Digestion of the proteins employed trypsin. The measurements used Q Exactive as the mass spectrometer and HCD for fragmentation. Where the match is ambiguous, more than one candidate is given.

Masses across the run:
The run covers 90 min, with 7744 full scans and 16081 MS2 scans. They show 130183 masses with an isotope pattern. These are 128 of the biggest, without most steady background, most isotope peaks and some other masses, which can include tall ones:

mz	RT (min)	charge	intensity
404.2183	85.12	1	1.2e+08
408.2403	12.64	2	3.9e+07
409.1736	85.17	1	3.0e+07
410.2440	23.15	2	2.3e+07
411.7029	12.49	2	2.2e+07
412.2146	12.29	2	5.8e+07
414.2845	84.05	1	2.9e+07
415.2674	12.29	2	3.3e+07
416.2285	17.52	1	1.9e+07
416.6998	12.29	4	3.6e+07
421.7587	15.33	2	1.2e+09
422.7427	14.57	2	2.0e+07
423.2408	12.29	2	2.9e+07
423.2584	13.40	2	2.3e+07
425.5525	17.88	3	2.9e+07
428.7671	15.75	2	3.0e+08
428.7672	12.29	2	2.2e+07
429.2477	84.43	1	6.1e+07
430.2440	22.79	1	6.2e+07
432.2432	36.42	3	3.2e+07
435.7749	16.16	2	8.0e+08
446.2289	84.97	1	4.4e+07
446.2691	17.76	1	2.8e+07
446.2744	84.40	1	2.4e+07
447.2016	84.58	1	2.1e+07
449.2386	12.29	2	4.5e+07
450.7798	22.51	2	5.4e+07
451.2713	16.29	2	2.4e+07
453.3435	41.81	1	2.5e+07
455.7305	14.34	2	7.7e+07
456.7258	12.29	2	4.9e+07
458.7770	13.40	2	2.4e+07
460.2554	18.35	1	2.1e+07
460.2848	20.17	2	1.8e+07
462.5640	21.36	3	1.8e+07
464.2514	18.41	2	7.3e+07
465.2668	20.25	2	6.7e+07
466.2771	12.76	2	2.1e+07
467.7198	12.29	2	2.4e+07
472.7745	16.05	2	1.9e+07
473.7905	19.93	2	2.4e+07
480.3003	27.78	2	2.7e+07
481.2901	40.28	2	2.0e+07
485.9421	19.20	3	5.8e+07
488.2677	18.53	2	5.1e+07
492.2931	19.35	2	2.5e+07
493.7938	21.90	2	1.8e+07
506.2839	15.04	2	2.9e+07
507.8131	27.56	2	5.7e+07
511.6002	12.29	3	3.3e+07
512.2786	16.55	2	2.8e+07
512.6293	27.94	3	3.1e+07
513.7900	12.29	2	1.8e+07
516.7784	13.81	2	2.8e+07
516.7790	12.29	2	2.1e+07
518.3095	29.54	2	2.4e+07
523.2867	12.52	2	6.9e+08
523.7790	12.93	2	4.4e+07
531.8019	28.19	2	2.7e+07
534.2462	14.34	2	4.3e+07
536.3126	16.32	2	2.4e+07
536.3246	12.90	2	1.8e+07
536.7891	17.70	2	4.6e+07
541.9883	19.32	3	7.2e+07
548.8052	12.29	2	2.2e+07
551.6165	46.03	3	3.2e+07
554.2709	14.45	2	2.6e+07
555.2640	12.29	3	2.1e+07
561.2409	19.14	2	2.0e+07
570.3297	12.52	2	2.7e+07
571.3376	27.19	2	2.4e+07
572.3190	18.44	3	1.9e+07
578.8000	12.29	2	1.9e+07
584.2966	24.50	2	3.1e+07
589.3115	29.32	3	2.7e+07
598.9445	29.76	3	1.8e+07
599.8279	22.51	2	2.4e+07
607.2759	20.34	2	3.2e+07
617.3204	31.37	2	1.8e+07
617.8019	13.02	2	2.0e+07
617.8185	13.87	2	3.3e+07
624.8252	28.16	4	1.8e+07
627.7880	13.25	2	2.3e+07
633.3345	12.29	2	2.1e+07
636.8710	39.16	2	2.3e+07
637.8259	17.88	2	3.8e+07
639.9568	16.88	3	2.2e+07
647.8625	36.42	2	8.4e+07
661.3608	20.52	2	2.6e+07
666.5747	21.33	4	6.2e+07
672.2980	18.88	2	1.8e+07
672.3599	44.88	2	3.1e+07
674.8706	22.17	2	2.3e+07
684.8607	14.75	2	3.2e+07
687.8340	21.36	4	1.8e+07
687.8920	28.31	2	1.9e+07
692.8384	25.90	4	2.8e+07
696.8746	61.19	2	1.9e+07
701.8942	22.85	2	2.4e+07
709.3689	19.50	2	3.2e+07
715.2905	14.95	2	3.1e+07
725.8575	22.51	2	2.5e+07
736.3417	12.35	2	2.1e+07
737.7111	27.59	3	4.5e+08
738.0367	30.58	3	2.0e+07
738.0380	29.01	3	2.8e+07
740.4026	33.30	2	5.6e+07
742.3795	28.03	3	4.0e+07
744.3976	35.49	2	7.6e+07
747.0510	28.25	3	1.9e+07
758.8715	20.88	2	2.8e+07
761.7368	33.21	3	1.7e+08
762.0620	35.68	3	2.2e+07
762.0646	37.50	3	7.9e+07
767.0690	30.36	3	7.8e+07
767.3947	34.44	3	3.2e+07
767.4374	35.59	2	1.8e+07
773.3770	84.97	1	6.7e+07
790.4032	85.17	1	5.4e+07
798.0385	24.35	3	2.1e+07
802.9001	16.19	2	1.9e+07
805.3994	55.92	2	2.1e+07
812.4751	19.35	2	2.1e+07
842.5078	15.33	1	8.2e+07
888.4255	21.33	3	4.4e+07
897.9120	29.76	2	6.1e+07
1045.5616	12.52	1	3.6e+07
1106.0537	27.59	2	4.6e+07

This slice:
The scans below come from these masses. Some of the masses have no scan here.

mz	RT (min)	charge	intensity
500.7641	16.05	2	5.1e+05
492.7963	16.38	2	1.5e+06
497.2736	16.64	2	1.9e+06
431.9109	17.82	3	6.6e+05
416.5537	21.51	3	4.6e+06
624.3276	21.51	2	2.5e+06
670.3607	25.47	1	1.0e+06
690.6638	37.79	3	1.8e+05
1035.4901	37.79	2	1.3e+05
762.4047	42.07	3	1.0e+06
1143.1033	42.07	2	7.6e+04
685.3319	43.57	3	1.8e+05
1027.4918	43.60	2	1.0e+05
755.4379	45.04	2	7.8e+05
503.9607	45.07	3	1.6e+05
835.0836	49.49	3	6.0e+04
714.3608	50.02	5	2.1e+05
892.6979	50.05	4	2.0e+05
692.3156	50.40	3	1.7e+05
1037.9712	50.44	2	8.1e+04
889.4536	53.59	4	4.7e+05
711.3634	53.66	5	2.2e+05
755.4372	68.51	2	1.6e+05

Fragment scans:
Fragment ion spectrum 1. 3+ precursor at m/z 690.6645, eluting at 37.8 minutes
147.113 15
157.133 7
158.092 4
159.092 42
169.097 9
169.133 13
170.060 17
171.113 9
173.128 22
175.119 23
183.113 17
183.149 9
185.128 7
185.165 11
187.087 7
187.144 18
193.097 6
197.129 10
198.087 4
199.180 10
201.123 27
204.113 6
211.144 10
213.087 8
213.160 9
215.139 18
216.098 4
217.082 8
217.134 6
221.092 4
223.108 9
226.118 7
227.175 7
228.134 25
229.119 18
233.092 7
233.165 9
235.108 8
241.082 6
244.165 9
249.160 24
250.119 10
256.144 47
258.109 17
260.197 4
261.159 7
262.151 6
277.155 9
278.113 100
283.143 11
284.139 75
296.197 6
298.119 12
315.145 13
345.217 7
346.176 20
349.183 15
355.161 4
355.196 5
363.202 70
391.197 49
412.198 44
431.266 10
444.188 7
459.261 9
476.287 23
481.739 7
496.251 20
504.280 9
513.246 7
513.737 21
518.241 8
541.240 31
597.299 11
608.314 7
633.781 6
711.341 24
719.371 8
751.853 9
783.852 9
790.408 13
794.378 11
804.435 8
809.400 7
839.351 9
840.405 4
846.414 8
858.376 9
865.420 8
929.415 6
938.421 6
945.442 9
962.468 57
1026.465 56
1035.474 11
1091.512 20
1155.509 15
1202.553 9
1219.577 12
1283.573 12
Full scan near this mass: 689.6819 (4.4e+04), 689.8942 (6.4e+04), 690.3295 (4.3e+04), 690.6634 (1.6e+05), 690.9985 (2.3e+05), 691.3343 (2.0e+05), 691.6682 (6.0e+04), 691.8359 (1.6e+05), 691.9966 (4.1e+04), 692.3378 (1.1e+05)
Ranking:
  GGYILPWQEPAM[Oxidation]NTFSSR 99%
Peak assignments:
  158.092 y1-NH3
  159.092 imm W
  175.119 y1
  250.119 a3
  262.151 y2
  278.113 b3
  349.183 y3
  355.161 internal QEP
  363.202 a4
  391.197 b4
  412.198 internal PWQ
  444.188 internal WQE
  476.287 a5
  481.739 y9-CH4SO++
  496.251 y4
  504.280 b5
  513.737 y9++
  541.240 internal PWQE
  597.299 y5
  711.341 y6
  751.853 y13-CH4SO++
  783.852 y13++
  794.378 y7-CH4SO
  858.376 y7
  865.420 y8-CH4SO
  929.415 y8
  962.468 y9-CH4SO
  1026.465 y9
  1091.512 y10-CH4SO
  1155.509 y10
  1219.577 y11-CH4SO
  1283.573 y11

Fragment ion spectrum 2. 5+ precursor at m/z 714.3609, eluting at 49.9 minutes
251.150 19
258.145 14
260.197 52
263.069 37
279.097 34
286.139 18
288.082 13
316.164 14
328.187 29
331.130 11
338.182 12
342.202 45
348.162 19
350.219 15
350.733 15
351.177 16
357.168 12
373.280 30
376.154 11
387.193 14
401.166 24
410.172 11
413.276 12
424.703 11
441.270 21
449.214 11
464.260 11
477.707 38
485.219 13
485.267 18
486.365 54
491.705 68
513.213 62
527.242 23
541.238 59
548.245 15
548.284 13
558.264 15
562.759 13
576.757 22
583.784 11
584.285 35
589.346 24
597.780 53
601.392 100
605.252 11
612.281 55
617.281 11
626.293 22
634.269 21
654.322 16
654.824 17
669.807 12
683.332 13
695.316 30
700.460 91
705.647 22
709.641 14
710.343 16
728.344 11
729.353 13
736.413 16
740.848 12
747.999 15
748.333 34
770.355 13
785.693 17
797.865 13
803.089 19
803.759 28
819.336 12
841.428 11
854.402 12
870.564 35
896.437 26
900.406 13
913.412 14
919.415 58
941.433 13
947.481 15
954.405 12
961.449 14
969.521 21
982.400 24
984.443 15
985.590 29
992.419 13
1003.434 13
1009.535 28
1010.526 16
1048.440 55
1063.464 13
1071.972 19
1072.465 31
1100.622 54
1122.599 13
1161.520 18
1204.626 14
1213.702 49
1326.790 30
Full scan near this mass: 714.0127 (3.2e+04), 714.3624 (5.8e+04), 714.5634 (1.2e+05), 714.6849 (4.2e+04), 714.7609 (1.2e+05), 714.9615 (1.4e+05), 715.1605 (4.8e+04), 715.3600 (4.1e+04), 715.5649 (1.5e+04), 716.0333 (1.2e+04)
Ranking:
  DM[Oxidation]IHVTYDGLYDDTHVGGHVLIDDGLVDLLIK 99%
Peak assignments:
  260.197 y2
  263.069 b2
  286.139 internal DGL
  288.082 internal DDG
  328.187 internal LVD
  338.182 internal HVT
  342.202 internal LID
  348.162 a3
  350.219 internal IHV
  350.733 y6++
  351.177 internal HVGG
  357.168 b6++
  373.280 y3
  376.154 b3
  401.166 internal IDDG
  441.270 internal VLID
  449.214 b4-CH4SO
  485.219 a4
  486.365 y4
  513.213 b4
  548.284 b5-CH4SO
  584.285 a5
  601.392 y5
  612.281 b5
  695.316 b6-H2O
  700.460 y6
  747.999 b20+++
  748.333 b20+++ M+1
  785.693 b21+++
  803.089 y22+++
  819.336 b14-H2O++
  870.564 y8
  984.443 b9-CH4SO
  985.590 y9
  1003.434 b18++
  1048.440 b9
  1071.972 b19++
  1072.465 b19++ M+1
  1100.622 y10
  1122.599 y21++
  1161.520 b10
  1213.702 y11
  1326.790 y12

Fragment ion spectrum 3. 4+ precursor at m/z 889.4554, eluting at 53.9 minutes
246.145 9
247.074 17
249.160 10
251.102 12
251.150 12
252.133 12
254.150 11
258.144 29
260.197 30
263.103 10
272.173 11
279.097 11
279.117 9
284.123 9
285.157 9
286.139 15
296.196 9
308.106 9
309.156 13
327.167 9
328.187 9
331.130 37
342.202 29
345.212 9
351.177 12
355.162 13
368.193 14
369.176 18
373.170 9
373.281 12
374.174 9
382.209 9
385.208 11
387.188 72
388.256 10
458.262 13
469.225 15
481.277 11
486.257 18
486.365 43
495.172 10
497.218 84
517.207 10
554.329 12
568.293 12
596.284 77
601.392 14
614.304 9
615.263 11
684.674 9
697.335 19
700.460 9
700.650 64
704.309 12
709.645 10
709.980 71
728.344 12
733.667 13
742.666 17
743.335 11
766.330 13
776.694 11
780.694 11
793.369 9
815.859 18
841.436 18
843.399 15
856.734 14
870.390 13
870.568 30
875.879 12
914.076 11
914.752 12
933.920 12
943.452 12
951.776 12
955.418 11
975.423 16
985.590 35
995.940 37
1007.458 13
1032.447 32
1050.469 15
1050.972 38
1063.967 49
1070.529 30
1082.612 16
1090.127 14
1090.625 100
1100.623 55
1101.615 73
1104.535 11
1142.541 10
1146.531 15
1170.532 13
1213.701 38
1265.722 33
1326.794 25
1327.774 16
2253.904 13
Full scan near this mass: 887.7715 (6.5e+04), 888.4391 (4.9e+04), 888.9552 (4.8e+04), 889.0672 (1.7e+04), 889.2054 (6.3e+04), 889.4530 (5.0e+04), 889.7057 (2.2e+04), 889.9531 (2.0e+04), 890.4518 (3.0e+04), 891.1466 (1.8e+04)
Ranking:
  DMIHVTYDGLYDDTHVGGHVLIDDGLVDLLIK selected as M+3 99%
Peak assignments:
  247.074 b2
  260.197 y2
  286.139 internal DGL
  328.187 internal LVD
  342.202 internal LID
  351.177 internal HVGG
  373.281 y3
  385.208 internal DGLV
  469.225 a4
  486.365 y4
  495.172 internal YDDT
  497.218 b4
  568.293 a5
  596.284 b5
  601.392 y5
  697.335 b6
  700.460 y6
  709.645 b19+++
  709.980 b19+++ M+1
  742.666 b20+++
  870.568 y8
  975.423 b8
  985.590 y9
  1032.447 b9
  1063.967 b19++
  1082.612 y10-H2O
  1100.623 y10
  1213.701 y11
  1326.794 y12

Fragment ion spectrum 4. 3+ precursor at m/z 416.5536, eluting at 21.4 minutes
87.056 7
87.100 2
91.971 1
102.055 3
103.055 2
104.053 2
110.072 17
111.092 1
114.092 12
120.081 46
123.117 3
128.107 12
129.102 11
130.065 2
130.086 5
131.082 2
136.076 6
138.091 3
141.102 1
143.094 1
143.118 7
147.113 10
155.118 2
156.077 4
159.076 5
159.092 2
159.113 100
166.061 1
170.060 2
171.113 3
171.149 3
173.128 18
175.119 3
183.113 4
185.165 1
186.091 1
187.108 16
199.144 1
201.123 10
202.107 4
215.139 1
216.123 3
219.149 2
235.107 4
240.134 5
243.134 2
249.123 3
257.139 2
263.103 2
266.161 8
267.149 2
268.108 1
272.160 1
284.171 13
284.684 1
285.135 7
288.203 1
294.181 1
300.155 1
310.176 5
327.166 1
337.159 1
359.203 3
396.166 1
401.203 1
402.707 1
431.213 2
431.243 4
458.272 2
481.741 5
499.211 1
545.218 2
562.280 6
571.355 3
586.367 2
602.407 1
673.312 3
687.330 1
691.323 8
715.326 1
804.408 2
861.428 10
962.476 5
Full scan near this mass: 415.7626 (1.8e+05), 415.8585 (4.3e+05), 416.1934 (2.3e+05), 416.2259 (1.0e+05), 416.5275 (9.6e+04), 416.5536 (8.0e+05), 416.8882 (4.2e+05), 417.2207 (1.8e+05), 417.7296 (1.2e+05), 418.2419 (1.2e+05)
Ranking:
  SVVTGLEMFHK 99%
Peak assignments:
  102.055 imm E
  104.053 imm M
  110.072 imm H
  120.081 imm F
  129.102 y1-H2O
  130.086 y1-NH3
  131.082 internal TG-CO
  143.118 internal GL-CO
  147.113 y1
  159.076 internal TG
  159.113 a2
  171.113 internal GL
  171.149 internal VV-CO
  173.128 internal VT-CO
  183.113 internal VT-H2O
  187.108 b2
  199.144 internal VV
  201.123 internal VT
  215.139 internal LE-CO
  216.123 y3++
  243.134 internal LE
  257.139 internal FH-CO
  266.161 y2-H2O
  272.160 internal TGL
  284.171 y2
  285.135 internal FH
  300.155 internal GLE
  337.159 y5-H2O++
  401.203 internal TGLE
  402.707 y6++
  431.213 y7++
  431.243 y3
  481.741 y8++
  545.218 internal EMFH
  562.280 y4
  673.312 y5-H2O
  691.323 y5
  804.408 y6
  861.428 y7
  962.476 y8

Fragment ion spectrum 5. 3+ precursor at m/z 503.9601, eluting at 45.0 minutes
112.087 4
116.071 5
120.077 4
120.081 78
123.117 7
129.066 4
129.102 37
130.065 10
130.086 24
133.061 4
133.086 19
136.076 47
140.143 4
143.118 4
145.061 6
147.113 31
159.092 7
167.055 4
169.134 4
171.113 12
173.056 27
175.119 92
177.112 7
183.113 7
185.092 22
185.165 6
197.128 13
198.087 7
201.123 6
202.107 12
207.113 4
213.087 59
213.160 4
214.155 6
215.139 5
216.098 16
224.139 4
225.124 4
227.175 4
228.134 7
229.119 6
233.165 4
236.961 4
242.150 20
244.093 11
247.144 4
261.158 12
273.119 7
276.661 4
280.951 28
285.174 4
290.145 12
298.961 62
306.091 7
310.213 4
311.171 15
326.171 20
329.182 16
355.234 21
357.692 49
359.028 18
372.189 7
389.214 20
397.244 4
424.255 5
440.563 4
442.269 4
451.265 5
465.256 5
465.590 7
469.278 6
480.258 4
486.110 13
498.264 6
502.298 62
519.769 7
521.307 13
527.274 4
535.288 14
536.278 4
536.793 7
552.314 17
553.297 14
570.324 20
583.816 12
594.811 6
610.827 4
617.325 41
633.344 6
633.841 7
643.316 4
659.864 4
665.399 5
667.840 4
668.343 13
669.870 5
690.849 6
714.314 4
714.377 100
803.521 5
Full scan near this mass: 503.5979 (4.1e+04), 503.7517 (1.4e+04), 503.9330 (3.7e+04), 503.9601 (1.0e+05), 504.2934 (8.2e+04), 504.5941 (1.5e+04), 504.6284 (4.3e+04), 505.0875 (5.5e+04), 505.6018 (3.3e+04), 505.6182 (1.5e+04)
Ranking:
  QLINTLIPDIVDR 99%
Peak assignments:
  112.087 imm R-NH3
  175.119 y1
  214.155 a2
  224.139 b2-H2O
  225.124 b2-NH3
  242.150 b2
  273.119 y2-NH3
  290.145 y2
  311.171 internal INT-H2O
  326.171 internal IPD
  329.182 internal INT
  355.234 b3
  357.692 y6++
  372.189 y3-NH3
  389.214 y3
  451.265 b4-H2O
  469.278 b4
  502.298 y4
  552.314 b5-H2O
  553.297 b5-NH3
  570.324 b5
  617.325 y5
  665.399 b6-H2O
  714.377 y6

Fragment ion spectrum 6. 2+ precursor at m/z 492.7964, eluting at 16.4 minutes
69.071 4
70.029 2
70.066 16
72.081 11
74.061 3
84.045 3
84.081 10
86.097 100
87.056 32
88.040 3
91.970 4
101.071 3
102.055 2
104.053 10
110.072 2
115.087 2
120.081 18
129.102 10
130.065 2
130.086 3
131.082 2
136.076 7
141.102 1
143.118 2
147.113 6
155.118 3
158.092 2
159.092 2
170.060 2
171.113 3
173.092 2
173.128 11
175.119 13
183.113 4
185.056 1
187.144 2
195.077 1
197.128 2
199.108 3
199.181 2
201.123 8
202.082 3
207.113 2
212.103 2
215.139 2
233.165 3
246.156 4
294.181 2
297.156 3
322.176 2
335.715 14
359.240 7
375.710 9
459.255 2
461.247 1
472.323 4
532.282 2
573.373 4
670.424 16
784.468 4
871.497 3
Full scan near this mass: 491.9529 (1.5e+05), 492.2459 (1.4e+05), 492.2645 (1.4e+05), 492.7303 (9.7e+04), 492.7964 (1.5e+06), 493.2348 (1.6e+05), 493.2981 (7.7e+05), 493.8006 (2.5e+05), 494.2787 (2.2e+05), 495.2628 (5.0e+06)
Ranking:
  ISNPTILAR 99%
Peak assignments:
  70.066 imm P
  74.061 imm T
  86.097 imm L/I
  87.056 imm N
  158.092 y1-NH3
  171.113 internal PT-CO
  173.128 a2
  175.119 y1
  183.113 b2-H2O
  187.144 internal TI-CO
  197.128 internal TI-H2O
  199.108 internal PT
  201.123 b2
  202.082 internal SN
  212.103 internal NP
  215.139 internal TI
  246.156 y2
  297.156 b3-H2O
  335.715 y6++
  359.240 y3
  472.323 y4
  573.373 y5
  670.424 y6
  784.468 y7
  871.497 y8

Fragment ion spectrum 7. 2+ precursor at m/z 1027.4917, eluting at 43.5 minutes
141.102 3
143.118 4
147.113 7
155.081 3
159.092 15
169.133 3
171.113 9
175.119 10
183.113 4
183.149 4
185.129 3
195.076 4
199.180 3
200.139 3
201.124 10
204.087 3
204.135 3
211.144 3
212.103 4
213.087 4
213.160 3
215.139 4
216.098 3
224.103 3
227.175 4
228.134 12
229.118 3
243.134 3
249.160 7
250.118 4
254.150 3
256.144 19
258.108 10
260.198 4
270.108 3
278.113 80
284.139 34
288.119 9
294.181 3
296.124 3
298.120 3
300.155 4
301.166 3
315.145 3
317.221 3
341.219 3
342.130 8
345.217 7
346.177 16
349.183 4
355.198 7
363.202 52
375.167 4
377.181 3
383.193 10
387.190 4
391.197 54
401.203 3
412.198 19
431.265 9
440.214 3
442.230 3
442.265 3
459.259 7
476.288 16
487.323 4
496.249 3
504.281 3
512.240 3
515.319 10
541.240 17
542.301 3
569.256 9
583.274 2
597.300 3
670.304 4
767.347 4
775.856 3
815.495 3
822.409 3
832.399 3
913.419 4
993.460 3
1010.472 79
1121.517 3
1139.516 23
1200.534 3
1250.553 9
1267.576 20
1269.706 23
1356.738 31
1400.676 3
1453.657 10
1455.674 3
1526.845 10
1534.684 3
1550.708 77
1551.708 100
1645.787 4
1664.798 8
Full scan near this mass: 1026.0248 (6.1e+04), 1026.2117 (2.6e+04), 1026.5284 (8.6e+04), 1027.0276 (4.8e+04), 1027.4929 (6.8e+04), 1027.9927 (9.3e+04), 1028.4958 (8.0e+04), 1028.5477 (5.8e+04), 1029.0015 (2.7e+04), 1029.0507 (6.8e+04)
Compared with scan 1, the neutral mass is about 16.00 Da lighter. The peaks in common include scan 1's b3, b4, b5, y1, y3, y4 and y5. Moved by the same mass, divided by the ion's charge: scan 1's y8 to 913.419, y9 to 1010.472, y10 to 1139.516, y11 to 1267.576, y13++ to 775.856.
Ranking:
  GGYILPWQEPAMNTFSSR 99%
Peak assignments:
  159.092 imm W
  175.119 y1
  250.118 a3
  278.113 b3
  349.183 y3
  363.202 a4
  391.197 b4
  412.198 internal PWQ
  476.288 a5
  496.249 y4
  504.281 b5
  541.240 internal PWQE
  597.300 y5
  767.347 y13-NH3++
  775.856 y13++
  832.399 y14++
  913.419 y8
  1010.472 y9
  1139.516 y10
  1250.553 y11-NH3
  1267.576 y11
  1453.657 y12
  1550.708 y13
  1551.708 y13 M+1
  1645.787 y14-H2O

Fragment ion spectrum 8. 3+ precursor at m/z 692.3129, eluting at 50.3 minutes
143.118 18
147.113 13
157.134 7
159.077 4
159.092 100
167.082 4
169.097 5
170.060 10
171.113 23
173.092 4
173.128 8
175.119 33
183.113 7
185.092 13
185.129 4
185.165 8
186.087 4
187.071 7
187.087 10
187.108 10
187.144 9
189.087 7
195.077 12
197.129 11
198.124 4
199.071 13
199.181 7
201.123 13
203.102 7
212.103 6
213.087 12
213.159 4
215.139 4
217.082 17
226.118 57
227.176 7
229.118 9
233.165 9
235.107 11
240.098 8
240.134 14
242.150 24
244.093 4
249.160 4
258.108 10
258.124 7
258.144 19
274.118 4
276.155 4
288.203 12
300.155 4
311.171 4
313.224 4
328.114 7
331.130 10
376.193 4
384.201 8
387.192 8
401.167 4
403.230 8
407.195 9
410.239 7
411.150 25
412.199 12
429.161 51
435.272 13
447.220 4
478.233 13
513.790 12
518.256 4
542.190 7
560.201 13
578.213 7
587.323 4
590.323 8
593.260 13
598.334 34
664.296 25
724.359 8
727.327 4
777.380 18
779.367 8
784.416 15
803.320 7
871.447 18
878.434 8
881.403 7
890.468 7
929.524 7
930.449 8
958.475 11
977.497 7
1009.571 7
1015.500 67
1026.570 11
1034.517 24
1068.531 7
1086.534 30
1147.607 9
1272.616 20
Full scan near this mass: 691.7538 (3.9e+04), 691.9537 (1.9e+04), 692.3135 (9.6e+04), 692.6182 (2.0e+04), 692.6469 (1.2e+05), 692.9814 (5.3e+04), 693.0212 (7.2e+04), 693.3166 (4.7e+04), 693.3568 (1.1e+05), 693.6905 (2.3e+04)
Ranking:
  ETDTMPQWAGSSWYFLR 90%
Peak assignments:
  159.092 imm W
  175.119 y1
  203.102 a2
  213.087 b2-H2O
  288.203 y2
  328.114 b3-H2O
  384.201 y5-NH3++
  412.199 internal PQW
  429.161 b4-H2O
  435.272 y3
  560.201 b5-H2O
  578.213 b5
  598.334 y4
  784.416 y5
  803.320 b7
  871.447 y6
  958.475 y7
  1015.500 y8
  1068.531 y9-H2O
  1086.534 y9
  1272.616 y10

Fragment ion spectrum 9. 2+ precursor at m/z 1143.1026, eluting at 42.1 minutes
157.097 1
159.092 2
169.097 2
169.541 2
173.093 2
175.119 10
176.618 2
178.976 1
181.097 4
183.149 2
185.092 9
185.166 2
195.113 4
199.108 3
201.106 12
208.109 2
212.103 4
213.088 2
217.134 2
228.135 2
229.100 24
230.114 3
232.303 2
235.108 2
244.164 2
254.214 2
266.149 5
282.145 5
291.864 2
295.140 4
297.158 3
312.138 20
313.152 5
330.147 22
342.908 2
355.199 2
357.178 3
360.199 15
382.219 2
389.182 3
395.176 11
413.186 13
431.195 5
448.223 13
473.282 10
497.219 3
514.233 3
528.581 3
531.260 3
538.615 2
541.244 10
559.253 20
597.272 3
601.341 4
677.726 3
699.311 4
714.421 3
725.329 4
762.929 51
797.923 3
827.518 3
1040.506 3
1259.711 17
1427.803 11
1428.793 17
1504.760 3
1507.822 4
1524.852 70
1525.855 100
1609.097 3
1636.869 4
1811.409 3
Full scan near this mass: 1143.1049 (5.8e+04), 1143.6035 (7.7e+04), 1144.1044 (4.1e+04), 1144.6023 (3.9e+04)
Ranking:
  TTPMTTQPPAPTFSLLQIGQR 99%
Peak assignments:
  175.119 y1
  185.092 b2-H2O
  266.149 internal PPA
  282.145 b3-H2O
  312.138 internal TPM-H2O
  330.147 internal TPM
  360.199 y3
  413.186 b4-H2O
  431.195 b4
  473.282 y4
  514.233 b5-H2O
  559.253 internal PMTTQ
  601.341 y5
  714.421 y6
  762.929 y14++
  827.518 y7
  1259.711 y11
  1427.803 y13
  1507.822 y14-NH3
  1524.852 y14
  1525.855 y14 M+1

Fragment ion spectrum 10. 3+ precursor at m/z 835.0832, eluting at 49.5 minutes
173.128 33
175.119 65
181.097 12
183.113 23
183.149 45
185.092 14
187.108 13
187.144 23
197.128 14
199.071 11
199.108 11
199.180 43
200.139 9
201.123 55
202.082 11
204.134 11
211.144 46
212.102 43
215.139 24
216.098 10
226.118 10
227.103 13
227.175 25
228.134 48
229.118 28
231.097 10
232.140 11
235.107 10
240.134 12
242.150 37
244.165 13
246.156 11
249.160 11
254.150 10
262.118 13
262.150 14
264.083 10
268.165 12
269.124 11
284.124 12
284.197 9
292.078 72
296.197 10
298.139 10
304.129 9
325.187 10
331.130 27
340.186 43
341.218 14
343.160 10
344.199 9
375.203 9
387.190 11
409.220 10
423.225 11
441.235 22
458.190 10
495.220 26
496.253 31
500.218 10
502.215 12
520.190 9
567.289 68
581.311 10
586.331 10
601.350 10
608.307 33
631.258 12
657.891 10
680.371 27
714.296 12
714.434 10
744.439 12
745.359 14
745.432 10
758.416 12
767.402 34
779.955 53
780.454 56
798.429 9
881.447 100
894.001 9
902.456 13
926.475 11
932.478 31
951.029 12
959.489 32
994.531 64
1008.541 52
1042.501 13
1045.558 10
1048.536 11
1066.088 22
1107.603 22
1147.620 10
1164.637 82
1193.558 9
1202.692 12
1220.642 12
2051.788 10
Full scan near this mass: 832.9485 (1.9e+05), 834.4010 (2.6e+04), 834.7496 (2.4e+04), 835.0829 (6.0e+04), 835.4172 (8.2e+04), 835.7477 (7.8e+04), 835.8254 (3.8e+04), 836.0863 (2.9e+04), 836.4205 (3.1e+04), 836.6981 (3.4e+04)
Ranking:
  MC[Carbamidomethyl]PIETPEGPNIGLINSLASYAR 99%
Peak assignments:
  175.119 y1
  246.156 y2
  264.083 a2
  269.124 internal GPN
  284.124 internal PEG
  284.197 internal IGL
  292.078 b2
  325.187 internal PNI
  340.186 internal PIE
  341.218 internal LIN
  375.203 y7-H2O++
  409.220 y3
  441.235 internal PIET
  495.220 internal PEGPN
  496.253 y4
  500.218 internal C[Carbamidomethyl]PIE
  502.215 b4
  567.289 y5
  608.307 internal PEGPNI
  631.258 b5
  680.371 y6
  714.296 b6-H2O
  767.402 y7
  881.447 y8
  994.531 y9
  1147.620 y11-NH3
  1164.637 y11

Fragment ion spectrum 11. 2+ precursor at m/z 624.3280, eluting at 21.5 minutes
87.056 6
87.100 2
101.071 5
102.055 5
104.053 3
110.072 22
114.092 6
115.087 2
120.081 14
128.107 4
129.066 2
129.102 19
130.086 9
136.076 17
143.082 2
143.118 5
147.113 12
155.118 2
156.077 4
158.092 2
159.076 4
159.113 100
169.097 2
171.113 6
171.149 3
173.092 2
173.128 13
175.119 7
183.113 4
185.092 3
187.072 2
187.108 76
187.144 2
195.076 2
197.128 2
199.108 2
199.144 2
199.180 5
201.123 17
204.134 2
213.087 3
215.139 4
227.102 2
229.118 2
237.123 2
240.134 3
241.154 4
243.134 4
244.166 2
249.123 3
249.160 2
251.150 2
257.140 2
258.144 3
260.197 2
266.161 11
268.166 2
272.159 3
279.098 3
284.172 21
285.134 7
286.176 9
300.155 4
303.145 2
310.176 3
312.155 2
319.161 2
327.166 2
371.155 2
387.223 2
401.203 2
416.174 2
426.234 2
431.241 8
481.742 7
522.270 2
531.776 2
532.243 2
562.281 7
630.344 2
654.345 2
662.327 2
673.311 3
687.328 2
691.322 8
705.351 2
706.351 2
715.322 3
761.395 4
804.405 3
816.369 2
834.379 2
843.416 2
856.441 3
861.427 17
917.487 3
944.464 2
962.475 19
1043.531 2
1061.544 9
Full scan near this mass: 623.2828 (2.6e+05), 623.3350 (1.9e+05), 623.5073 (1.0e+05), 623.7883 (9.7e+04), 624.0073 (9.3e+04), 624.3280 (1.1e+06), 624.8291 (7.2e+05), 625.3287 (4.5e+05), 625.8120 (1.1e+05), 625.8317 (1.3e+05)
The same neutral mass as scan 4, at another charge and at about the same time. The peaks in common include scan 4's y2, y3, y4, y5, y6, y7, y8 and y8++.
Ranking:
  SVVTGLEMFHK 99%
Peak assignments:
  102.055 imm E
  104.053 imm M
  110.072 imm H
  120.081 imm F
  129.102 y1-H2O
  130.086 y1-NH3
  143.118 internal GL-CO
  147.113 y1
  159.076 internal TG
  159.113 a2
  169.097 b2-H2O
  171.113 internal GL
  171.149 internal VV-CO
  173.128 internal VT-CO
  183.113 internal VT-H2O
  187.108 b2
  199.144 internal VV
  201.123 internal VT
  215.139 internal LE-CO
  240.134 internal VTG-H2O
  243.134 internal LE
  257.140 internal FH-CO
  258.144 internal VTG
  266.161 y2-H2O
  268.166 b3-H2O
  272.159 internal TGL
  284.172 y2
  285.134 internal FH
  286.176 b3
  300.155 internal GLE
  387.223 b4
  401.203 internal TGLE
  416.174 internal MFH
  426.234 b5-H2O
  431.241 y3
  481.742 y8++
  522.270 y9-H2O++
  562.281 y4
  673.311 y5-H2O
  691.322 y5
  804.405 y6
  843.416 y7-H2O
  861.427 y7
  944.464 y8-H2O
  962.475 y8
  1043.531 y9-H2O
  1061.544 y9

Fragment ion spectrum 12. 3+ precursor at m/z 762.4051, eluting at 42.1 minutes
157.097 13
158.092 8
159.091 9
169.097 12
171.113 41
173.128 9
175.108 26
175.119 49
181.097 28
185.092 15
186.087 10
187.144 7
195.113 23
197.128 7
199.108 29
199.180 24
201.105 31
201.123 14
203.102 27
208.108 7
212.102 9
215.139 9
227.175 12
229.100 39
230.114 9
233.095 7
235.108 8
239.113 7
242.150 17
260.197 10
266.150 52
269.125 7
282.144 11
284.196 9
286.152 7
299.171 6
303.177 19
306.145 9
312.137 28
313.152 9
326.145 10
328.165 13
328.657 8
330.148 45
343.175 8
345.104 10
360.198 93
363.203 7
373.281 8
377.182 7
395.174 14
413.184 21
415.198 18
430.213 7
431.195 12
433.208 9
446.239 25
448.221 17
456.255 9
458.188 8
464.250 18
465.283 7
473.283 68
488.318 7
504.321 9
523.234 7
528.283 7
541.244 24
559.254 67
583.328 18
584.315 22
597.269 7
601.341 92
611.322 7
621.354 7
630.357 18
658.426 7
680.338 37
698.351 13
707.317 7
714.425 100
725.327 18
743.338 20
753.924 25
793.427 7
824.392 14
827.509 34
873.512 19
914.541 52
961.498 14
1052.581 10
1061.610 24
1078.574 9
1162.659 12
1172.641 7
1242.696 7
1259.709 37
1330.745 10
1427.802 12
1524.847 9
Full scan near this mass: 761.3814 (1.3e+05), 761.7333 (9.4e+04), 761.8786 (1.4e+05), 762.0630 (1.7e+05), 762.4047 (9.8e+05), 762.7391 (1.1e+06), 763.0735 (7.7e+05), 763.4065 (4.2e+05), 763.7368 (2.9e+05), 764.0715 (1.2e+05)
Same neutral mass as scan 9, in a different charge state and at about the same time. The peaks in common include that scan's y3, y4, y5, y6, y7, y11, y13 and y14.
Ranking:
  TTPMTTQPPAPTFSLLQIGQR 99%
Peak assignments:
  158.092 y1-NH3
  169.097 internal PA
  171.113 internal IG
  173.128 internal SL-CO
  175.108 a2
  175.119 y1
  181.097 internal TP-H2O
  185.092 b2-H2O
  186.087 internal GQ
  195.113 internal PP
  199.108 internal TP
  199.180 internal LL-CO
  201.105 internal PM-CO
  201.123 internal SL
  203.102 b2
  212.102 internal TQ-H2O
  227.175 internal LL
  229.100 internal PM
  230.114 internal TQ
  233.095 internal MT
  235.108 internal FS
  242.150 internal LQ
  266.150 internal PPA
  282.144 b3-H2O
  286.152 y2-NH3
  299.171 internal QIG
  303.177 y2
  312.137 internal TPM-H2O
  330.148 internal TPM
  343.175 y3-NH3
  360.198 y3
  363.203 internal PPAP
  413.184 b4-H2O
  431.195 b4
  433.208 internal PTFS
  456.255 y4-NH3
  464.250 internal PPAPT
  473.283 y4
  559.254 internal PMTTQ
  584.315 y5-NH3
  601.341 y5
  611.322 internal PPAPTF
  621.354 y11-H2O++
  630.357 y11++
  714.425 y6
  743.338 b7-H2O
  753.924 y14-H2O++
  827.509 y7
  914.541 y8
  1061.610 y9
  1162.659 y10
  1259.709 y11
  1330.745 y12
  1427.802 y13
  1524.847 y14

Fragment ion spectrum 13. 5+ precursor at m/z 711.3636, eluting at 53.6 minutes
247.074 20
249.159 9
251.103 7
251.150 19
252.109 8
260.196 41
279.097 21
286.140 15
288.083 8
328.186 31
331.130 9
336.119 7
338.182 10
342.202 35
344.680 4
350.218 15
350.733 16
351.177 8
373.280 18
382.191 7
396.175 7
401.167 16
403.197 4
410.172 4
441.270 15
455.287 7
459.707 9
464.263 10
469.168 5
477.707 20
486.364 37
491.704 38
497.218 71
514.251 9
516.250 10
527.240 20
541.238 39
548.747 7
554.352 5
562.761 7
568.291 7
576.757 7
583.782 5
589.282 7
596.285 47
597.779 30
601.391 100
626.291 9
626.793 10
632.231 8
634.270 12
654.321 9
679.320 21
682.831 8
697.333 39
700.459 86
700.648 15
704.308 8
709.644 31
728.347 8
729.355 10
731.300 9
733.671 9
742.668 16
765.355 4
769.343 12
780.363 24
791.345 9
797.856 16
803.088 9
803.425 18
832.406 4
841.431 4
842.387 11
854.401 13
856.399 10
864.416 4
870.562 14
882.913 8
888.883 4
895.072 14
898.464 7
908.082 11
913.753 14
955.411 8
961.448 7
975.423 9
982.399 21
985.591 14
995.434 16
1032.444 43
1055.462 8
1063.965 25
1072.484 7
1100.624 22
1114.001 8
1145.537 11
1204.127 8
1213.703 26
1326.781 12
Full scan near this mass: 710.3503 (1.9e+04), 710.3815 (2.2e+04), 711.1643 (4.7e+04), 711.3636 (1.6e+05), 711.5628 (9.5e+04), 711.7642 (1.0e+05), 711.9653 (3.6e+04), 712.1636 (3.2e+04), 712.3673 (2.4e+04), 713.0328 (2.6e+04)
Ranking:
  DMIHVTYDGLYDDTHVGGHVLIDDGLVDLLIK selected as M+1 99%
Peak assignments:
  247.074 b2
  251.103 internal YD-CO
  251.150 internal IH
  252.109 internal GGH
  260.196 y2
  279.097 internal YD
  286.140 internal DGL
  288.083 internal DDG
  328.186 internal LVD
  336.119 internal YDG
  338.182 internal HVT
  342.202 internal LID
  350.218 internal IHV
  350.733 y6++
  351.177 internal HVGG
  373.280 y3
  382.191 internal MIH
  401.167 internal IDDG
  441.270 internal VLID
  455.287 internal DLLI
  469.168 internal DDTH
  486.364 y4
  497.218 b4
  568.291 a5
  596.285 b5
  601.391 y5
  679.320 b6-H2O
  697.333 b6
  700.459 y6
  709.644 b19+++
  742.668 b20+++
  780.363 b21+++
  803.088 y22+++
  803.425 y22+++ M+1
  842.387 b7-H2O
  856.399 b23+++
  870.562 y8
  888.883 b15++
  913.753 b25+++
  975.423 b8
  985.591 y9
  995.434 b18++
  1032.444 b9
  1063.965 b19++
  1100.624 y10
  1145.537 b10
  1204.127 y22++
  1213.703 y11
  1326.781 y12

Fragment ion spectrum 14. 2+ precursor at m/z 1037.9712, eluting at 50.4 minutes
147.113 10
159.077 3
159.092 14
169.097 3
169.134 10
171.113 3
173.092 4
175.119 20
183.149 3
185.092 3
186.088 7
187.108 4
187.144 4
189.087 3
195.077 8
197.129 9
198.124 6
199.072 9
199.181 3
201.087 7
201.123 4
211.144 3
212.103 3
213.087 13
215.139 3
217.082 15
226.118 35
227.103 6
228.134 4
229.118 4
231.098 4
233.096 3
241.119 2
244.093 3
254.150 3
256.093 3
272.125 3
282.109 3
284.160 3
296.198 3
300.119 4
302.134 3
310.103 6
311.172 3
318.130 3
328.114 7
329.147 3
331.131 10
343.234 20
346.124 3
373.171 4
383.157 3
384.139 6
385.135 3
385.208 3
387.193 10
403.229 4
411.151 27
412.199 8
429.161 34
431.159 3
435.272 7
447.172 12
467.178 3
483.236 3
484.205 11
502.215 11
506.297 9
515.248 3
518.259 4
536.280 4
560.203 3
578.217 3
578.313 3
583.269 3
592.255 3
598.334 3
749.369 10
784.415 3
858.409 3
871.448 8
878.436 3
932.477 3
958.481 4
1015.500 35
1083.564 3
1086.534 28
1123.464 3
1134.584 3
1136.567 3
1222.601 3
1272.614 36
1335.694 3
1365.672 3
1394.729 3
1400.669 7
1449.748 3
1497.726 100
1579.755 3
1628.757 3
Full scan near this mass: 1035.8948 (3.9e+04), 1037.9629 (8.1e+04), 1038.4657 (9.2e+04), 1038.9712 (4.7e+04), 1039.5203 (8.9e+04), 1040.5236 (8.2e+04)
The same neutral mass as scan 8, in a different charge state and at about the same time. The peaks in common include that scan's y3, y4, y5, y6, y7, y8, y9 and y10.
Ranking:
  ETDTMPQWAGSSWYFLR 99%
Peak assignments:
  159.092 imm W
  175.119 y1
  189.087 internal TD-CO
  198.124 internal PQ-CO
  199.072 internal TD-H2O
  213.087 b2-H2O
  217.082 internal TD
  226.118 internal PQ
  231.098 b2
  233.096 internal TM
  318.130 a3
  328.114 b3-H2O
  346.124 b3
  412.199 internal PQW
  429.161 b4-H2O
  435.272 y3
  447.172 b4
  483.236 internal PQWA
  560.203 b5-H2O
  578.217 b5
  598.334 y4
  749.369 y12++
  784.415 y5
  871.448 y6
  958.481 y7
  1015.500 y8
  1086.534 y9
  1272.614 y10
  1400.669 y11
  1497.726 y12
  1628.757 y13

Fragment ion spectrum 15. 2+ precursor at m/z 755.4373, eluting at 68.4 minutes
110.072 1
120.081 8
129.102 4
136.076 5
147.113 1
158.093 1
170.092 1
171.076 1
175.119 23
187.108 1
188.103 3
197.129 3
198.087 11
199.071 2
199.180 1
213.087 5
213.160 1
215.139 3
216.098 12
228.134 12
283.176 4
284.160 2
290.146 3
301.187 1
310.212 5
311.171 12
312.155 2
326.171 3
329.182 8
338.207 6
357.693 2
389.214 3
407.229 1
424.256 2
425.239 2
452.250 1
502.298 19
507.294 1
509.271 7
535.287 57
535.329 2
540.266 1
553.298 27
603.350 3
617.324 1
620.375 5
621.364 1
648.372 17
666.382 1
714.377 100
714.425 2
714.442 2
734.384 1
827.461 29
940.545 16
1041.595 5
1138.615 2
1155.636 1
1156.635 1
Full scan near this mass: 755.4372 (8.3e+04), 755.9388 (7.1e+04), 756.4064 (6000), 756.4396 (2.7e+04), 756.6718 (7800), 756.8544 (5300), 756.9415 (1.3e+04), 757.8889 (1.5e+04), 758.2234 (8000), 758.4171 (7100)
The same neutral mass as scan 5, in a different charge state, but 23 min later. Recurring here: that scan's y1, y2, y3, y4, y5, y6 and y6++.
Ranking:
  QLINTLIPDIVDR 99%
Peak assignments:
  158.093 y1-NH3
  175.119 y1
  188.103 internal NT-CO
  197.129 internal TL-H2O
  198.087 internal NT-H2O
  213.087 internal PD
  213.160 internal IV
  215.139 internal TL
  216.098 internal NT
  228.134 internal IN
  290.146 y2
  311.171 internal INT-H2O
  326.171 internal IPD
  329.182 internal INT
  338.207 b3-NH3
  357.693 y6++
  389.214 y3
  425.239 internal PDIV
  452.250 b4-NH3
  502.298 y4
  540.266 internal PDIVD
  553.298 b5-NH3
  617.324 y5
  666.382 b6-NH3
  714.377 y6
  827.461 y7
  940.545 y8
  1041.595 y9
  1138.615 y10-NH3
  1155.636 y10
  1156.635 y10 M+1

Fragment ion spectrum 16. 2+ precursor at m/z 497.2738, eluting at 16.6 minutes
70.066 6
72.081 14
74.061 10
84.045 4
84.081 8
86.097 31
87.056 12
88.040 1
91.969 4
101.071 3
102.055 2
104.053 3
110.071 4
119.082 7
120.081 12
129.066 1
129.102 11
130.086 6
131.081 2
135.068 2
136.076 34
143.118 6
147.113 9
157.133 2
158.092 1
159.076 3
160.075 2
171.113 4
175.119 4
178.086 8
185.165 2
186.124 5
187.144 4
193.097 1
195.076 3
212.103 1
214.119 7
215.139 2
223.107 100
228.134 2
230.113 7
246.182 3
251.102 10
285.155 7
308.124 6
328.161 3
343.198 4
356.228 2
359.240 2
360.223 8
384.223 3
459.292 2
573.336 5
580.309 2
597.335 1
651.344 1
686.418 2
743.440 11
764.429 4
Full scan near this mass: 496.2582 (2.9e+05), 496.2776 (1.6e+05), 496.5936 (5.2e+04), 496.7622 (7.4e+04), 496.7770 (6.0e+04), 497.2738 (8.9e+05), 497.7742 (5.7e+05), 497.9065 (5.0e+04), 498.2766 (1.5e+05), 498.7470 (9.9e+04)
Ranking:
  SYGLNVNVK 50%
  SYGINVNVK 50%
Mass alone cannot separate the I and L versions.
Peak assignments, assuming the first:
  72.081 imm V
  84.081 imm K-NH3
  86.097 imm L/I
  87.056 imm N
  129.102 y1-H2O
  130.086 y1-NH3
  136.076 imm Y
  143.118 internal GL-CO
  147.113 y1
  171.113 internal GL
  186.124 internal NV-CO
  214.119 internal NV
  223.107 a2
  228.134 internal LN
  246.182 y2
  251.102 b2
  285.155 internal GLN
  308.124 b3
  328.161 internal NVN
  343.198 y3-NH3
  360.223 y3
  384.223 internal GLNV
  459.292 y4
  573.336 y5
  686.418 y6
  743.440 y7

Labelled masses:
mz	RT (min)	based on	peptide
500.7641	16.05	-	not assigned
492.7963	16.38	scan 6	ISNPTILAR
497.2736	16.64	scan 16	SYGLNVNVK (I or L uncertain)
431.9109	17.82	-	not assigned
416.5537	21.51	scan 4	SVVTGLEMFHK
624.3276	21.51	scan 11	SVVTGLEMFHK
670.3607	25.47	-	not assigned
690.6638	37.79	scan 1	GGYILPWQEPAM[Oxidation]NTFSSR
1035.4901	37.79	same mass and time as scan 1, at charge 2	GGYILPWQEPAM[Oxidation]NTFSSR
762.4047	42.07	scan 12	TTPMTTQPPAPTFSLLQIGQR
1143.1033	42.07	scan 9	TTPMTTQPPAPTFSLLQIGQR
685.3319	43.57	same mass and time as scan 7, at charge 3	GGYILPWQEPAMNTFSSR
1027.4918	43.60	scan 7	GGYILPWQEPAMNTFSSR
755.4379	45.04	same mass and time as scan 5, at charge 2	QLINTLIPDIVDR
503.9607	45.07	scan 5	QLINTLIPDIVDR
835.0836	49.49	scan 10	MC[Carbamidomethyl]PIETPEGPNIGLINSLASYAR
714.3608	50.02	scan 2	DM[Oxidation]IHVTYDGLYDDTHVGGHVLIDDGLVDLLIK
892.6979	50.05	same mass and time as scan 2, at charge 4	DM[Oxidation]IHVTYDGLYDDTHVGGHVLIDDGLVDLLIK
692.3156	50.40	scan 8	ETDTMPQWAGSSWYFLR
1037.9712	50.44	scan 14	ETDTMPQWAGSSWYFLR
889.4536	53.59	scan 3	DMIHVTYDGLYDDTHVGGHVLIDDGLVDLLIK selected as M+3
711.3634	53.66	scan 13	DMIHVTYDGLYDDTHVGGHVLIDDGLVDLLIK selected as M+1
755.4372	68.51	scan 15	QLINTLIPDIVDR